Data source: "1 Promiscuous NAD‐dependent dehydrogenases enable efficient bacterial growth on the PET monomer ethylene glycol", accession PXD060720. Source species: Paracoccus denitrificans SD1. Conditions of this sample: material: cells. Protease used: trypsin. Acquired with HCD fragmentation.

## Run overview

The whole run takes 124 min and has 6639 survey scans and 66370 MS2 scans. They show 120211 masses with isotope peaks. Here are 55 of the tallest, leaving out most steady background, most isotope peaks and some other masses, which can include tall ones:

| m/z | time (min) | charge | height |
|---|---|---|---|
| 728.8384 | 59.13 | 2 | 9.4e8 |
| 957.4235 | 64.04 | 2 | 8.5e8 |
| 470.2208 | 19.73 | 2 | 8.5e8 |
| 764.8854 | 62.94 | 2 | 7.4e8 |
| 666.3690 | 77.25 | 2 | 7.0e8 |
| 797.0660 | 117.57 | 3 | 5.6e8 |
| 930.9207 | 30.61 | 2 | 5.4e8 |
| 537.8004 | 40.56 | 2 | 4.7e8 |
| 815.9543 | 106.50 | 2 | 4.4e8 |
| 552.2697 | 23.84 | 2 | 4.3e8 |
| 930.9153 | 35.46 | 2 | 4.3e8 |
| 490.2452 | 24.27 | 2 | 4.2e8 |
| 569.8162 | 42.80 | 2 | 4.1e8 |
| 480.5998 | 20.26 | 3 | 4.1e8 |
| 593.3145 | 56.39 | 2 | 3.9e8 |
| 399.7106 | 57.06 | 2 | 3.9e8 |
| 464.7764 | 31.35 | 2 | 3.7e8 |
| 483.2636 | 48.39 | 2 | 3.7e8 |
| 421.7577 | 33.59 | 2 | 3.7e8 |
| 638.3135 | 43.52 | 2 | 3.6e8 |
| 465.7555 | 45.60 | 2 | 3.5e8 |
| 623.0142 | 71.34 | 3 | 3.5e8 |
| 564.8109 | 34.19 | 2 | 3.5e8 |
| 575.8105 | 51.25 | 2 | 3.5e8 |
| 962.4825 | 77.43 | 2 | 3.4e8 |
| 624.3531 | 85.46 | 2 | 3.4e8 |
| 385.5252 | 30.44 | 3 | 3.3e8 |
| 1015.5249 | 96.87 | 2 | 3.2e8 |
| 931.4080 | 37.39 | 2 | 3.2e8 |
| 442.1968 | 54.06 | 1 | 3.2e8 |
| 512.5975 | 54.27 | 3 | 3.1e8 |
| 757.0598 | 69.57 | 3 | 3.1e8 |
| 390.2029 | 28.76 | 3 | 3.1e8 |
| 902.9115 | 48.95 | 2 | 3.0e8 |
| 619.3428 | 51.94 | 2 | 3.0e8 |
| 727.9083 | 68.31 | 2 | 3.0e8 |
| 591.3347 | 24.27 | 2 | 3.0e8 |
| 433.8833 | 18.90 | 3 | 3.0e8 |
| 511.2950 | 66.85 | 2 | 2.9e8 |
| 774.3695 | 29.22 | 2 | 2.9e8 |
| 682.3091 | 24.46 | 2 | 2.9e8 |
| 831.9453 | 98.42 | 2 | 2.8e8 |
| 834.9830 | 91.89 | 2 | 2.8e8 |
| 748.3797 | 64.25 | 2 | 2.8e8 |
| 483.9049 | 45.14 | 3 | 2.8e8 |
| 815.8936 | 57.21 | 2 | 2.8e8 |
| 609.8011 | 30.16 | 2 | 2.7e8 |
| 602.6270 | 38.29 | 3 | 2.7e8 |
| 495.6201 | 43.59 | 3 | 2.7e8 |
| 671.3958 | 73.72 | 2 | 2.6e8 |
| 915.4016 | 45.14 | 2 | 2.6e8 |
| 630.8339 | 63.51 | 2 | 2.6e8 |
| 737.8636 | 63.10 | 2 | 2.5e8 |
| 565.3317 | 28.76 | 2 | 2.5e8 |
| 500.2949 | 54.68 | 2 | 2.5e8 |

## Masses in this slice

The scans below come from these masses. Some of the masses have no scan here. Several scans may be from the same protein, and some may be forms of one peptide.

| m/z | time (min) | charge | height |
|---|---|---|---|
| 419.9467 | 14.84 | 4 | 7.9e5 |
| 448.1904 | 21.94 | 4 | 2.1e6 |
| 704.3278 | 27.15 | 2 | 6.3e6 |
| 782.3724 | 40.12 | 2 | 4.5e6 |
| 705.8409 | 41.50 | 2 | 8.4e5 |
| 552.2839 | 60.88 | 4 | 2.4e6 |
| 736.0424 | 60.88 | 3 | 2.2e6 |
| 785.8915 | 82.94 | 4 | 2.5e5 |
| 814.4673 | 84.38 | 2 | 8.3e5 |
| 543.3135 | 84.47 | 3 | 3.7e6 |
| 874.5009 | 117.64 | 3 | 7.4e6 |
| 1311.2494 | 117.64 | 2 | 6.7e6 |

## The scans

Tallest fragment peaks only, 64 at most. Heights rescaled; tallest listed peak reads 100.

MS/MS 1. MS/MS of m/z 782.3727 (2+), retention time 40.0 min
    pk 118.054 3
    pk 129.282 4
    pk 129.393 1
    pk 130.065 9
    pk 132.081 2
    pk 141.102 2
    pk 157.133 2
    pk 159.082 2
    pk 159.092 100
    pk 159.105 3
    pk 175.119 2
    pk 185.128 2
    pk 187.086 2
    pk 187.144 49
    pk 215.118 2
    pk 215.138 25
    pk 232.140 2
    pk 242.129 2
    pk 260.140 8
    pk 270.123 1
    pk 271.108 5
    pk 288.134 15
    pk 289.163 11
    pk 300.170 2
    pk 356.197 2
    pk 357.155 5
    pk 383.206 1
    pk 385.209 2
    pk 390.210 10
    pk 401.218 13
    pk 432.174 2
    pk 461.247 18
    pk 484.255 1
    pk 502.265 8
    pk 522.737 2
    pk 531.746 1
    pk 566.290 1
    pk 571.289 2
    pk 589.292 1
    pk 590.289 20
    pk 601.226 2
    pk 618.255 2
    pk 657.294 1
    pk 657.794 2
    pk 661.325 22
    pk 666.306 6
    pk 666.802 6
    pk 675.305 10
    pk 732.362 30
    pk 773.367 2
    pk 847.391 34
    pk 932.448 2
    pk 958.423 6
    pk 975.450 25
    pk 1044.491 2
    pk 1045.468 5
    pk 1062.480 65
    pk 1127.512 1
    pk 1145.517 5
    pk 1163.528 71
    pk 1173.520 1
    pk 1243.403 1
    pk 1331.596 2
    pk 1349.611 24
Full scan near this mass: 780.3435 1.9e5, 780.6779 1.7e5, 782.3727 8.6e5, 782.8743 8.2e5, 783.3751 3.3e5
Assigned peaks: 175.119 [y1 +R], 232.140 [y2 +G], 289.163 [y3 +G], 390.210 [y4 +T], 461.247 [y5 +A], 590.289 [y6 +E], 661.325 [y7 +A], 732.362 [y8 +A], 847.391 [y9 +D], 975.450 [y10 +Q], 1062.480 [y11 +S], 531.746 [y11++], 1163.528 [y12 +T], 1349.611 [y13 +W], 675.305 [y13++], 215.138 [b2 +TL], 401.218 [b3 +W], 502.265 [b4 +T], 589.292 [b5 +S], 958.423 [y10-NH3], 522.737 [y11-H2O++], 1145.517 [y12-H2O], 1331.596 [y13-H2O], 666.306 [y13-H2O++], 383.206 [b3-H2O], 484.255 [b4-H2O], 571.289 [b5-H2O], 187.144 [a2], 773.367 [precursor-H2O++], 260.140 [int WT-CO], 270.123 [int WT-H2O], 288.134 [int WT], 300.170 [int LW], 432.174 [int TSQD], 159.092 [W immonium], 666.802 [y13-H2O++ M+1]
Putative IDs:
  TLWTSQDAAEATGGR (prob. 99%)
Source protein: UDP-N-acetylmuramoyl-tripeptide--D-alanyl-D-alanine ligase (murF, A1AZK5)

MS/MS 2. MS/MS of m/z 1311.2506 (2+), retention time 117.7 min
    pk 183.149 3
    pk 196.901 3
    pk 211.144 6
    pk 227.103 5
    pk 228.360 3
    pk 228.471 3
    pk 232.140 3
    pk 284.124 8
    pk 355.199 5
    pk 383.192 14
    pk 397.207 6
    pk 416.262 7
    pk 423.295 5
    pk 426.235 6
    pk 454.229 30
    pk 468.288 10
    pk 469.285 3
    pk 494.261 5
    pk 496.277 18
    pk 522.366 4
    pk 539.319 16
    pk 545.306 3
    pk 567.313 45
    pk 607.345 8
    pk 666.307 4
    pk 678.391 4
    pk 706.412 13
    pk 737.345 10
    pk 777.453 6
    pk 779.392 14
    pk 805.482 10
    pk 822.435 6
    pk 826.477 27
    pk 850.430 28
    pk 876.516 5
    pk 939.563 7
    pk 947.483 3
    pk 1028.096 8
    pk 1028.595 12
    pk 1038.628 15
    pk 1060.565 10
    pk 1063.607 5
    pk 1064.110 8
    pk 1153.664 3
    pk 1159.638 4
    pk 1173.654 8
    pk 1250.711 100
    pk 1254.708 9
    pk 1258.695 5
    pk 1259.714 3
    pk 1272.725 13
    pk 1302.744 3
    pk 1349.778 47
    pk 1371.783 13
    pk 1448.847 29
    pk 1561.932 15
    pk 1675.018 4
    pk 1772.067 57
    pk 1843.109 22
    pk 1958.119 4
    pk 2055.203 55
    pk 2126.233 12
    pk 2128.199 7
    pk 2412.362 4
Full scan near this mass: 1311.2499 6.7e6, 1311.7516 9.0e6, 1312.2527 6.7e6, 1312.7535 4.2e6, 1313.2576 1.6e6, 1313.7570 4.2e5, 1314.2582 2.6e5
Assigned peaks: 232.140 [y2 +GR], 416.262 [y4 +AL], 545.306 [y5 +E], 826.477 [y8 +PAL], 939.563 [y9 +L], 1038.628 [y10 +V], 1153.664 [y11 +D], 1250.711 [y12 +P], 1349.778 [y13 +V], 1448.847 [y14 +V], 1561.932 [y15 +L], 1675.018 [y16 +L], 1772.067 [y17 +P], 1843.109 [y18 +A], 1958.119 [y19 +D], 2055.203 [y20 +P], 1028.096 [y20++], 2126.233 [y21 +A], 1063.607 [y21++], 1254.708 [y25++], 211.144 [b2 +IP], 397.207 [b4 +EG], 496.277 [b5 +V], 567.313 [b6 +A], 779.392 [b8 +PD], 850.430 [b9 +A], 947.483 [b10 +P], 1060.565 [b11 +L], 1173.654 [b12 +L], 1272.725 [b13 +V], 1371.783 [b14 +V], 183.149 [a2], 539.319 [a6], 822.435 [a9], 1302.744 [precursor-NH3++], 227.103 [int PE], 284.124 [int PEG], 383.192 [int PEGV], 423.295 [int PLLV], 454.229 [int PEGVA], 494.261 [int PDAPL], 522.366 [int PLLVV], 607.345 [int PDAPLL], 1028.595 [y20++ M+1], 1064.110 [y21++ M+1]
Putative IDs:
  IPEGVAPDAPLLVVPDVLPALEALGR (prob. 99%)
Source protein: UDP-N-acetylmuramoyl-tripeptide--D-alanyl-D-alanine ligase (murF, A1AZK5)

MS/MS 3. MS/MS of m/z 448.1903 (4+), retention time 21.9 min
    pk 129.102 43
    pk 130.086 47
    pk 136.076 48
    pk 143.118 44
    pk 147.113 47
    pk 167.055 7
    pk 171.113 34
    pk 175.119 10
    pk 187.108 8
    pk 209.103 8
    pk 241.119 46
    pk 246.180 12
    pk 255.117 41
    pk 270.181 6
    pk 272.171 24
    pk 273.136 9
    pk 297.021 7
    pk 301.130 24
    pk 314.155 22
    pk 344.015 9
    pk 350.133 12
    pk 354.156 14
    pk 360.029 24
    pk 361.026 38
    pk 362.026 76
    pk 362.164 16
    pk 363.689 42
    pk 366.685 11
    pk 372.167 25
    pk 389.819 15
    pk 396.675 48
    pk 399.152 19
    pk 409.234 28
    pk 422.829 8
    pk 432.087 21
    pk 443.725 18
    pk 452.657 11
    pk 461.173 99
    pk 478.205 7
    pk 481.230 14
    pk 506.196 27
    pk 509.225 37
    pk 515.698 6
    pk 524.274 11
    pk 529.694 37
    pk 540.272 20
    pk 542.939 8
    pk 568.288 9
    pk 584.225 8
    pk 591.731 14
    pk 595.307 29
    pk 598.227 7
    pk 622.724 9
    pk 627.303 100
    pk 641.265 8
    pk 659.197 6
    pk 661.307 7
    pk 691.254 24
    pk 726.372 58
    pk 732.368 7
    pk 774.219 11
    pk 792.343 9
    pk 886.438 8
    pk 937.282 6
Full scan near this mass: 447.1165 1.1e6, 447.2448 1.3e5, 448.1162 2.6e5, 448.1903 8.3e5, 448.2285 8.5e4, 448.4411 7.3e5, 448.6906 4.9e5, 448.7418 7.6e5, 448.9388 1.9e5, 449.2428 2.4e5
Assigned peaks: none made
Putative IDs: no peptide assigned

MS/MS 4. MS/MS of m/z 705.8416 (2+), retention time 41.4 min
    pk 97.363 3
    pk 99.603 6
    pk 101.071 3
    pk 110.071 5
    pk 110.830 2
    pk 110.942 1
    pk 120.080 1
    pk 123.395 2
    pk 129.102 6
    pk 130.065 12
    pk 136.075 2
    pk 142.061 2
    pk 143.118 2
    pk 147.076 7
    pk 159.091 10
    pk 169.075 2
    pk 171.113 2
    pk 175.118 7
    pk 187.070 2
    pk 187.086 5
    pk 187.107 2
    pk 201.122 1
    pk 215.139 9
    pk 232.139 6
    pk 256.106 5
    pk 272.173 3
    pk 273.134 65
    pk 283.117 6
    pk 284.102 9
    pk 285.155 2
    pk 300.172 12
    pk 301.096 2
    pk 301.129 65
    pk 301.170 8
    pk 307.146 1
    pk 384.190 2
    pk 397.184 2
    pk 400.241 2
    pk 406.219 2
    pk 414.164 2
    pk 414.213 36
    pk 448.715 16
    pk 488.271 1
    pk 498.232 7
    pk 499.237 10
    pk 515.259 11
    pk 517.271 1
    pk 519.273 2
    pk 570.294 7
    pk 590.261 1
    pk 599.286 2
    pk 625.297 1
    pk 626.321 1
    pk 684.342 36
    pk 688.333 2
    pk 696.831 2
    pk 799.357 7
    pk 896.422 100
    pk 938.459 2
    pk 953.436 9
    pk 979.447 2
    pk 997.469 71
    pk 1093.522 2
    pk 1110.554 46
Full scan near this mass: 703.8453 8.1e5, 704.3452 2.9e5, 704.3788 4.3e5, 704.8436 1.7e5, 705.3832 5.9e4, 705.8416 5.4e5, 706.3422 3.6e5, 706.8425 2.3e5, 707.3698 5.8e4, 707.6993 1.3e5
Assigned peaks: 175.118 [y1 +R], 232.139 [y2 +G], 570.294 [y6], 684.342 [y8 +GG], 896.422 [y10 +PD], 448.715 [y10++], 997.469 [y11 +T], 499.237 [y11++], 1110.554 [y12 +I], 301.129 [b2 +NW], 414.213 [b3 +I], 515.259 [b4 +T], 1093.522 [y12-NH3], 283.117 [b2-H2O], 284.102 [b2-NH3], 397.184 [b3-NH3], 498.232 [b4-NH3], 273.134 [a2], 696.831 [precursor-H2O++], 215.139 [int IT], 272.173 [int WI-CO], 300.172 [int WI], 159.091 [W immonium]
Putative IDs:
  NWITPDGGPGPSGR (prob. 99%)
Source protein: Putative glutathione S-transferase (Pden_1732, A1B2T5)

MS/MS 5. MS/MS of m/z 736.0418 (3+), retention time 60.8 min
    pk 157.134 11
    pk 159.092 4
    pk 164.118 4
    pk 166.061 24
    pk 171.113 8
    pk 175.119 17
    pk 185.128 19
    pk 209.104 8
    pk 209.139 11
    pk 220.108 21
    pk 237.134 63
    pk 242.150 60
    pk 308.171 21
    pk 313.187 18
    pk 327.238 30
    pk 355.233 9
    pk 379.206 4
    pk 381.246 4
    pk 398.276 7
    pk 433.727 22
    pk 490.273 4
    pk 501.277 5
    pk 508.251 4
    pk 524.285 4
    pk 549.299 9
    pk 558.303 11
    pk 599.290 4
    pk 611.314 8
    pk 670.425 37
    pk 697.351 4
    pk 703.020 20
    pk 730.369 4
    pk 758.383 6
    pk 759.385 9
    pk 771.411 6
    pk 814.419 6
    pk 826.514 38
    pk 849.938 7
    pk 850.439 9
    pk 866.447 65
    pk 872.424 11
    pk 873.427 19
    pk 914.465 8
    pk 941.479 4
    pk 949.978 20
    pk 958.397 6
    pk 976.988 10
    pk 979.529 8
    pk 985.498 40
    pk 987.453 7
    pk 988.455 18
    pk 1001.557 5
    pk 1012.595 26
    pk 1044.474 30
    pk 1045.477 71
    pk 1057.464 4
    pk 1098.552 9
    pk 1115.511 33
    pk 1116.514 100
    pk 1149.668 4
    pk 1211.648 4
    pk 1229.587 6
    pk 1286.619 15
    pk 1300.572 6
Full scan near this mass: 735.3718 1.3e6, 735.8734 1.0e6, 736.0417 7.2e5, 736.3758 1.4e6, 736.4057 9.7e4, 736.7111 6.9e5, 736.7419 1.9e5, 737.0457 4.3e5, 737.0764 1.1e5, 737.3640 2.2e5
Assigned peaks: 175.119 [y1 +R], 670.425 [y6], 826.514 [y8 +GV], 1012.595 [y9 +W], 814.419 [y14++], 849.938 [y15++ +A], 914.465 [y16++ +E], 949.978 [y17++ +A], 985.498 [y18++ +A], 703.020 [y19+++ +H], 237.134 [b2 +VH], 308.171 [b3 +A], 379.206 [b4 +A], 508.251 [b5 +E], 1057.464 [b10], 976.988 [y18-NH3++], 209.139 [a2], 730.369 [precursor-NH3+++], 159.092 [W immonium], 850.439 [y15++ M+1]
Putative IDs:
  VHAAEASYNNHWGVPLTLAR (prob. 99%)
Source protein: UDP-N-acetylmuramoyl-tripeptide--D-alanyl-D-alanine ligase (murF, A1AZK5)
Apparently also in the isolation window: QVAPHGVVVNNLLPGIHATDR, 3+, precursor 736.41. Ions: 599.290 [y5], 866.447 [y8], 979.529 [y9], 1001.557 [b10]

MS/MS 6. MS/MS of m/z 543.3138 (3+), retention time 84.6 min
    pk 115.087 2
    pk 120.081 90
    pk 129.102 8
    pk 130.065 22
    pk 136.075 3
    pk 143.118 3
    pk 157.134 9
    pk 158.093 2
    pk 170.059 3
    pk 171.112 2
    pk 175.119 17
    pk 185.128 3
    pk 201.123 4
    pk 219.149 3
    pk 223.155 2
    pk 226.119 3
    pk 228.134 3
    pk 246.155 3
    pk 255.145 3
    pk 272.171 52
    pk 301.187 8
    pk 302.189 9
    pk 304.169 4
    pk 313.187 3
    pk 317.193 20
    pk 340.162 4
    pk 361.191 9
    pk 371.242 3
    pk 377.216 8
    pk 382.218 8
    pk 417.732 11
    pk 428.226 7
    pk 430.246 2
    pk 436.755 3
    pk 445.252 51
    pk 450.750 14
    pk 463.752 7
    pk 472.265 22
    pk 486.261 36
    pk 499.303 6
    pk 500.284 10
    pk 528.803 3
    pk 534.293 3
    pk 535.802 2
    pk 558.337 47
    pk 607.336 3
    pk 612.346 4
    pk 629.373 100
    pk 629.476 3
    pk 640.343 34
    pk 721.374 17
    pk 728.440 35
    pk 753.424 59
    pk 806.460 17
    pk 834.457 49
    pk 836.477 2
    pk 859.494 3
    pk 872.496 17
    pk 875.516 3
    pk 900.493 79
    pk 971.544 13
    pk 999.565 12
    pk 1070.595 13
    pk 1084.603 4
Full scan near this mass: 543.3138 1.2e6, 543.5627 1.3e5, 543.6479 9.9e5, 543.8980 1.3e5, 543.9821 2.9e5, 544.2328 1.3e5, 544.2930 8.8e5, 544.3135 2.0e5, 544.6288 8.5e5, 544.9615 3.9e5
Assigned peaks: 175.119 [y1 +R], 246.155 [y2 +A], 317.193 [y3 +A], 445.252 [y4 +Q], 558.337 [y5 +L], 629.373 [y6 +A], 728.440 [y7 +V], 875.516 [y8 +F], 371.242 [b3 +TIR], 640.343 [b6 +PGD], 753.424 [b7 +L], 377.216 [b7++], 900.493 [b8 +F], 450.750 [b8++], 999.565 [b9 +V], 500.284 [b9++], 1070.595 [b10 +A], 535.802 [b10++], 158.093 [y1-NH3], 428.226 [y4-NH3], 612.346 [y6-NH3], 872.496 [a8], 143.118 [int VA-CO], 157.134 [int AL-CO], 171.112 [int VA], 185.128 [int AL], 313.187 [int ALQ], 120.081 [F immonium]
Putative IDs:
  TIRPGDLFVALQAAR (prob. 99%)
Source protein: UDP-N-acetylmuramoyl-tripeptide--D-alanyl-D-alanine ligase (murF, A1AZK5)

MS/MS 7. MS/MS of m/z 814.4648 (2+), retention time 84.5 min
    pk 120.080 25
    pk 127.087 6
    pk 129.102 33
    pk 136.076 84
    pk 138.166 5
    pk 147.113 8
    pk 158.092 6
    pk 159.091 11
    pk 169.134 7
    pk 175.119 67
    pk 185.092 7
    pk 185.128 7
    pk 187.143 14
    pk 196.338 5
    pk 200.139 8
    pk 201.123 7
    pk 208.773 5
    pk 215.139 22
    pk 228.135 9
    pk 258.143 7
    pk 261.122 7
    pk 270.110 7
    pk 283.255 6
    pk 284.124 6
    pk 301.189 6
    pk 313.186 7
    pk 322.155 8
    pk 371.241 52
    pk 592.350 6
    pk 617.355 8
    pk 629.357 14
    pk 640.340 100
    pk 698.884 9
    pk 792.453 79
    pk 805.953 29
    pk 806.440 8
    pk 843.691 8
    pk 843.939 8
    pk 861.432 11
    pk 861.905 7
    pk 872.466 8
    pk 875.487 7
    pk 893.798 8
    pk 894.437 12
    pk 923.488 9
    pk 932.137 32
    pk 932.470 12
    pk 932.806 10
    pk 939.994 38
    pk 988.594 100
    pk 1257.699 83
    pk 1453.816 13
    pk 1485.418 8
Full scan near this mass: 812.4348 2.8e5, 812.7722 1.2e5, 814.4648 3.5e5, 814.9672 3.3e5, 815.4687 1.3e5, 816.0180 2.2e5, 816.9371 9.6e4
The same neutral mass as scan 6, in a different charge state and at about the same time. The peaks in common include scan 6's b3, b6 and y1.
Assigned peaks: 175.119 [y1 +R], 988.594 [y9], 1257.699 [y12 +PGD], 629.357 [y12++], 215.139 [b2 +TI], 371.241 [b3 +R], 640.340 [b6 +PGD], 592.350 [b11++], 1453.816 [b14 +QAA], 158.092 [y1-NH3], 698.884 [y13-NH3++], 187.143 [a2], 805.953 [precursor-NH3++], 185.128 [int AL], 270.110 [int PGD], 313.186 [int ALQ], 120.080 [F immonium]
Putative IDs:
  TIRPGDLFVALQAAR (prob. 90%)
Source protein: UDP-N-acetylmuramoyl-tripeptide--D-alanyl-D-alanine ligase (murF, A1AZK5)

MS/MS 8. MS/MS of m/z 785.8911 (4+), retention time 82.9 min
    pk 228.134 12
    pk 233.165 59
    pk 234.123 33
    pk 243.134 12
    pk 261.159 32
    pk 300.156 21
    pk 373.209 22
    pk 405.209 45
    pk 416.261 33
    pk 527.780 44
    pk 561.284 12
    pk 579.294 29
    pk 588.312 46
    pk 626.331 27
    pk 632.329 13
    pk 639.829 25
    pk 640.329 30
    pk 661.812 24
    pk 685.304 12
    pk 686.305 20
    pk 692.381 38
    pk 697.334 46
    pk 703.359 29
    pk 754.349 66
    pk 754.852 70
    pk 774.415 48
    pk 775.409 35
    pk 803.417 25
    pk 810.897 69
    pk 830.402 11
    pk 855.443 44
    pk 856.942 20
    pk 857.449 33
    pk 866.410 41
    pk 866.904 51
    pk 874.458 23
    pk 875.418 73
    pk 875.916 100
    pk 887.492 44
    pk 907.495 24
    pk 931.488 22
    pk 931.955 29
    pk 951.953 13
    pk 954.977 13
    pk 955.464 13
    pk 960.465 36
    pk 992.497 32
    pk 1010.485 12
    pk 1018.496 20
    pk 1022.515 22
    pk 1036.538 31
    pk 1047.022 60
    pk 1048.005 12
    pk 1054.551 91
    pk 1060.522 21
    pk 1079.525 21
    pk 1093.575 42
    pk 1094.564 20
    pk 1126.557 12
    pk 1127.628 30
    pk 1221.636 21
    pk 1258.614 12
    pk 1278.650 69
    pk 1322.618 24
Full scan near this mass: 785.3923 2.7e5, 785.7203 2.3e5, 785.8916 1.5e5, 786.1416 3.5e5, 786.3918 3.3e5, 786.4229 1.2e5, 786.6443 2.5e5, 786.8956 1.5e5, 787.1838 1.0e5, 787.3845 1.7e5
Assigned peaks: 579.294 [y5], 692.381 [y6 +L], 855.443 [y7 +Y], 992.497 [y8 +H], 1079.525 [y9 +S], 1322.618 [y11 +DQ], 661.812 [y11++], 697.334 [y12++ +A], 754.349 [y13++ +N], 810.897 [y14++ +L], 875.418 [y15++ +E], 931.955 [y16++ +I], 960.465 [y17++ +G], 261.159 [b2 +LF], 626.331 [b5 +IDH], 907.495 [b8 +PLA], 1036.538 [b9 +E], 1093.575 [b10 +G], 1221.636 [b11 +Q], 1278.650 [b12 +G], 639.829 [b12++], 874.458 [b16++], 561.284 [y5-H2O], 866.410 [y15-H2O++], 866.904 [y15-NH3++], 951.953 [y17-NH3++], 1022.515 [b19-H2O++], 233.165 [a2], 228.134 [int LN], 243.134 [int IE], 300.156 [int GIE], 640.329 [b12++ M+1], 754.852 [y13++ M+1], 875.916 [y15++ M+1]
Putative IDs:
  LFIDHPLAEGQGIELNADQSHYLSSVMR (prob. 99%)
Source protein: Ribosomal RNA small subunit methyltransferase E (Pden_0624, A1AZP2)

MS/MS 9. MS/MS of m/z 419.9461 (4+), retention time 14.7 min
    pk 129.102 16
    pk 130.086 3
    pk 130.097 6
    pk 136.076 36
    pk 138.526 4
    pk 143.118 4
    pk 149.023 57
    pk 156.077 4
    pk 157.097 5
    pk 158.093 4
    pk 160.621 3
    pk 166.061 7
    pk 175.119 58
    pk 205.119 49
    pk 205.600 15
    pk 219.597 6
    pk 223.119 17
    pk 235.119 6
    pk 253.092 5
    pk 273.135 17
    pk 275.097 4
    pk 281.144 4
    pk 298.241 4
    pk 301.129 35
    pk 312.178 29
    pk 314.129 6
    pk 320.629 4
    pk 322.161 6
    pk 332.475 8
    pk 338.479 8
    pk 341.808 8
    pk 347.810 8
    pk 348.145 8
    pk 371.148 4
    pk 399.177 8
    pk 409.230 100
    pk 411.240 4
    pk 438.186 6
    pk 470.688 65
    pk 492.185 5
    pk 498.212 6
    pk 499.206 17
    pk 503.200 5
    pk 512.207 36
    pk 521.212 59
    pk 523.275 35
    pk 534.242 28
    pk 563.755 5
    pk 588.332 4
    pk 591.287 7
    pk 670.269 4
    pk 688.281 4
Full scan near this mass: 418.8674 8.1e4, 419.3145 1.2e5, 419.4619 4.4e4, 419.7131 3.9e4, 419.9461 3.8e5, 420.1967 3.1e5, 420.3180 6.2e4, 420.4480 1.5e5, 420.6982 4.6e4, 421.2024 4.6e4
Assigned peaks: 175.119 [y1 +R], 312.178 [y2 +H], 409.230 [y3 +P], 205.119 [y3++], 523.275 [y4 +N], 301.129 [b2 +HY], 438.186 [b3 +H], 219.597 [b3++], 688.281 [b5 +YS], 470.688 [b7++ +HD], 314.129 [b7+++], 521.212 [b8++ +T], 347.810 [b8+++], 158.093 [y1-NH3], 670.269 [b5-H2O], 512.207 [b8-H2O++], 273.135 [a2], 235.119 [int PH], 253.092 [int HD], 136.076 [Y immonium], 348.145 [b8+++ M+1]
Putative IDs:
  HYHYSHDTINPHR (prob. 99%)
Source protein: Putative glutathione S-transferase (Pden_1732, A1B2T5)

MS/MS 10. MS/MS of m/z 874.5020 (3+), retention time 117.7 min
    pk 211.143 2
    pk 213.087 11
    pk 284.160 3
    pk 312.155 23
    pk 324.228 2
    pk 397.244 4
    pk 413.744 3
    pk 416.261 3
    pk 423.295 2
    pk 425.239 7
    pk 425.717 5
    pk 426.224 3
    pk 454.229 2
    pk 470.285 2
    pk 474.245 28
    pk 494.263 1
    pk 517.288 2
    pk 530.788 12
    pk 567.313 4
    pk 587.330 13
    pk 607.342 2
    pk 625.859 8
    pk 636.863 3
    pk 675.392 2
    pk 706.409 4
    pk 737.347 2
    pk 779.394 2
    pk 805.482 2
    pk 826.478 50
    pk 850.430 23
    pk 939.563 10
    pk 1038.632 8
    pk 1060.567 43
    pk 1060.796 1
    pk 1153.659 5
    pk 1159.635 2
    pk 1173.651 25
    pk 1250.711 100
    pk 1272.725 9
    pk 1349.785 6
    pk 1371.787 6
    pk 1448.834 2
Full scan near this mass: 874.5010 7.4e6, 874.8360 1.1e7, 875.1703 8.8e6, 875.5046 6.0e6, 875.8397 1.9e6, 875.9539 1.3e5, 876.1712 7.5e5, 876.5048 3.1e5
The same neutral mass as scan 2, in a different charge state and at about the same time. Recurring here: scan 2's y4, y8, y9, y10, y11, y12, y13 and y14.
Assigned peaks: 416.261 [y4], 826.478 [y8], 413.744 [y8++], 939.563 [y9 +L], 470.285 [y9++], 1038.632 [y10 +V], 1153.659 [y11 +D], 1250.711 [y12 +P], 625.859 [y12++], 1349.785 [y13 +V], 675.392 [y13++], 1448.834 [y14 +V], 211.143 [b2 +IP], 567.313 [b6], 779.394 [b8 +PD], 850.430 [b9 +A], 1060.567 [b11 +PL], 1173.651 [b12 +L], 1272.725 [b13 +V], 1371.787 [b14 +V], 213.087 [int PD], 312.155 [int VPD], 324.228 [int PLL], 423.295 [int PLLV], 425.239 [int PDVL], 454.229 [int PEGVA], 494.263 [int PDAPL], 607.342 [int PDAPLL]
Putative IDs:
  IPEGVAPDAPLLVVPDVLPALEALGR (prob. 95%)
Source protein: UDP-N-acetylmuramoyl-tripeptide--D-alanyl-D-alanine ligase (murF, A1AZK5)

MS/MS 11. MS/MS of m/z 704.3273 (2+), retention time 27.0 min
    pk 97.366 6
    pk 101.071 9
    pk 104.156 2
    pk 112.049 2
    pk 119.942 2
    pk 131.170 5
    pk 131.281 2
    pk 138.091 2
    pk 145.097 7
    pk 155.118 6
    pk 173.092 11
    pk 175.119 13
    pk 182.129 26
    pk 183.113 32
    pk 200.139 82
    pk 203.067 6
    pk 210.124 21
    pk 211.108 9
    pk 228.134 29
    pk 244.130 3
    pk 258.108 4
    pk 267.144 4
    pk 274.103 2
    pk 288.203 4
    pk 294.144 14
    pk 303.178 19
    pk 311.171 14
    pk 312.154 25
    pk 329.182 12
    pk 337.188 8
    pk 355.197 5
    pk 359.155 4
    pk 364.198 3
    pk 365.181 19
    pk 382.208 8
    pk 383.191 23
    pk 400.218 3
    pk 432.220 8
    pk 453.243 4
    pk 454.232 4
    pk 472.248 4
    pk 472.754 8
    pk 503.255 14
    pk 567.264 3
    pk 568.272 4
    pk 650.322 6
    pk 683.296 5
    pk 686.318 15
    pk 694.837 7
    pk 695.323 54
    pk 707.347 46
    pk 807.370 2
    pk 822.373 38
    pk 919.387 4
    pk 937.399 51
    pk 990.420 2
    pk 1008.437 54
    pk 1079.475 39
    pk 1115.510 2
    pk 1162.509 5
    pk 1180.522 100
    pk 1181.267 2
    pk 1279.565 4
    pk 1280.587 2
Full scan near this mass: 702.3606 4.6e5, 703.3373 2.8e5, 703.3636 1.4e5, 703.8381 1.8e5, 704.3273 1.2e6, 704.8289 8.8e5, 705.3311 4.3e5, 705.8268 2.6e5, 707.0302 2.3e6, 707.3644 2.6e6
Assigned peaks: none made
Putative IDs: no reliable match

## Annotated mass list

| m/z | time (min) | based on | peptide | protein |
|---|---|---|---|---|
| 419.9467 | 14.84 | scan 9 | HYHYSHDTINPHR | Putative glutathione S-transferase (A1B2T5) |
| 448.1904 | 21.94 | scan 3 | unassigned | - |
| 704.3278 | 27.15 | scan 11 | unassigned | - |
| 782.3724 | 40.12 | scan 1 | TLWTSQDAAEATGGR | murF |
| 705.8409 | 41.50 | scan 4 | NWITPDGGPGPSGR | Putative glutathione S-transferase (A1B2T5) |
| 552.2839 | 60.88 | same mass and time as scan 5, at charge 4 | VHAAEASYNNHWGVPLTLAR | murF |
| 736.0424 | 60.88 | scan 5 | VHAAEASYNNHWGVPLTLAR | murF |
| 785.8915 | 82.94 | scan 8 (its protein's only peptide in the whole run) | LFIDHPLAEGQGIELNADQSHYLSSVMR | Ribosomal RNA small subunit methyltransferase E (A1AZP2) (rests on one peptide) |
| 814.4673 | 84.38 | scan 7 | TIRPGDLFVALQAAR | murF |
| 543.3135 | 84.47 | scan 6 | TIRPGDLFVALQAAR | murF |
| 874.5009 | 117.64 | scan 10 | IPEGVAPDAPLLVVPDVLPALEALGR | murF |
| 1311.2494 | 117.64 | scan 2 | IPEGVAPDAPLLVVPDVLPALEALGR | murF |

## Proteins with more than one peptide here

- Scans 1, 2, 5, 6, 7 and 10: 4 peptides of UDP-N-acetylmuramoyl-tripeptide--D-alanyl-D-alanine ligase (murF, A1AZK5). These scans cover residues 2-16, 32-46, 68-93 and 129-148 of its 461 residues.
- Scans 4 and 9: 2 peptides of Putative glutathione S-transferase (Pden_1732, A1B2T5). These scans cover residues 32-45 and 295-307 of its 324 residues.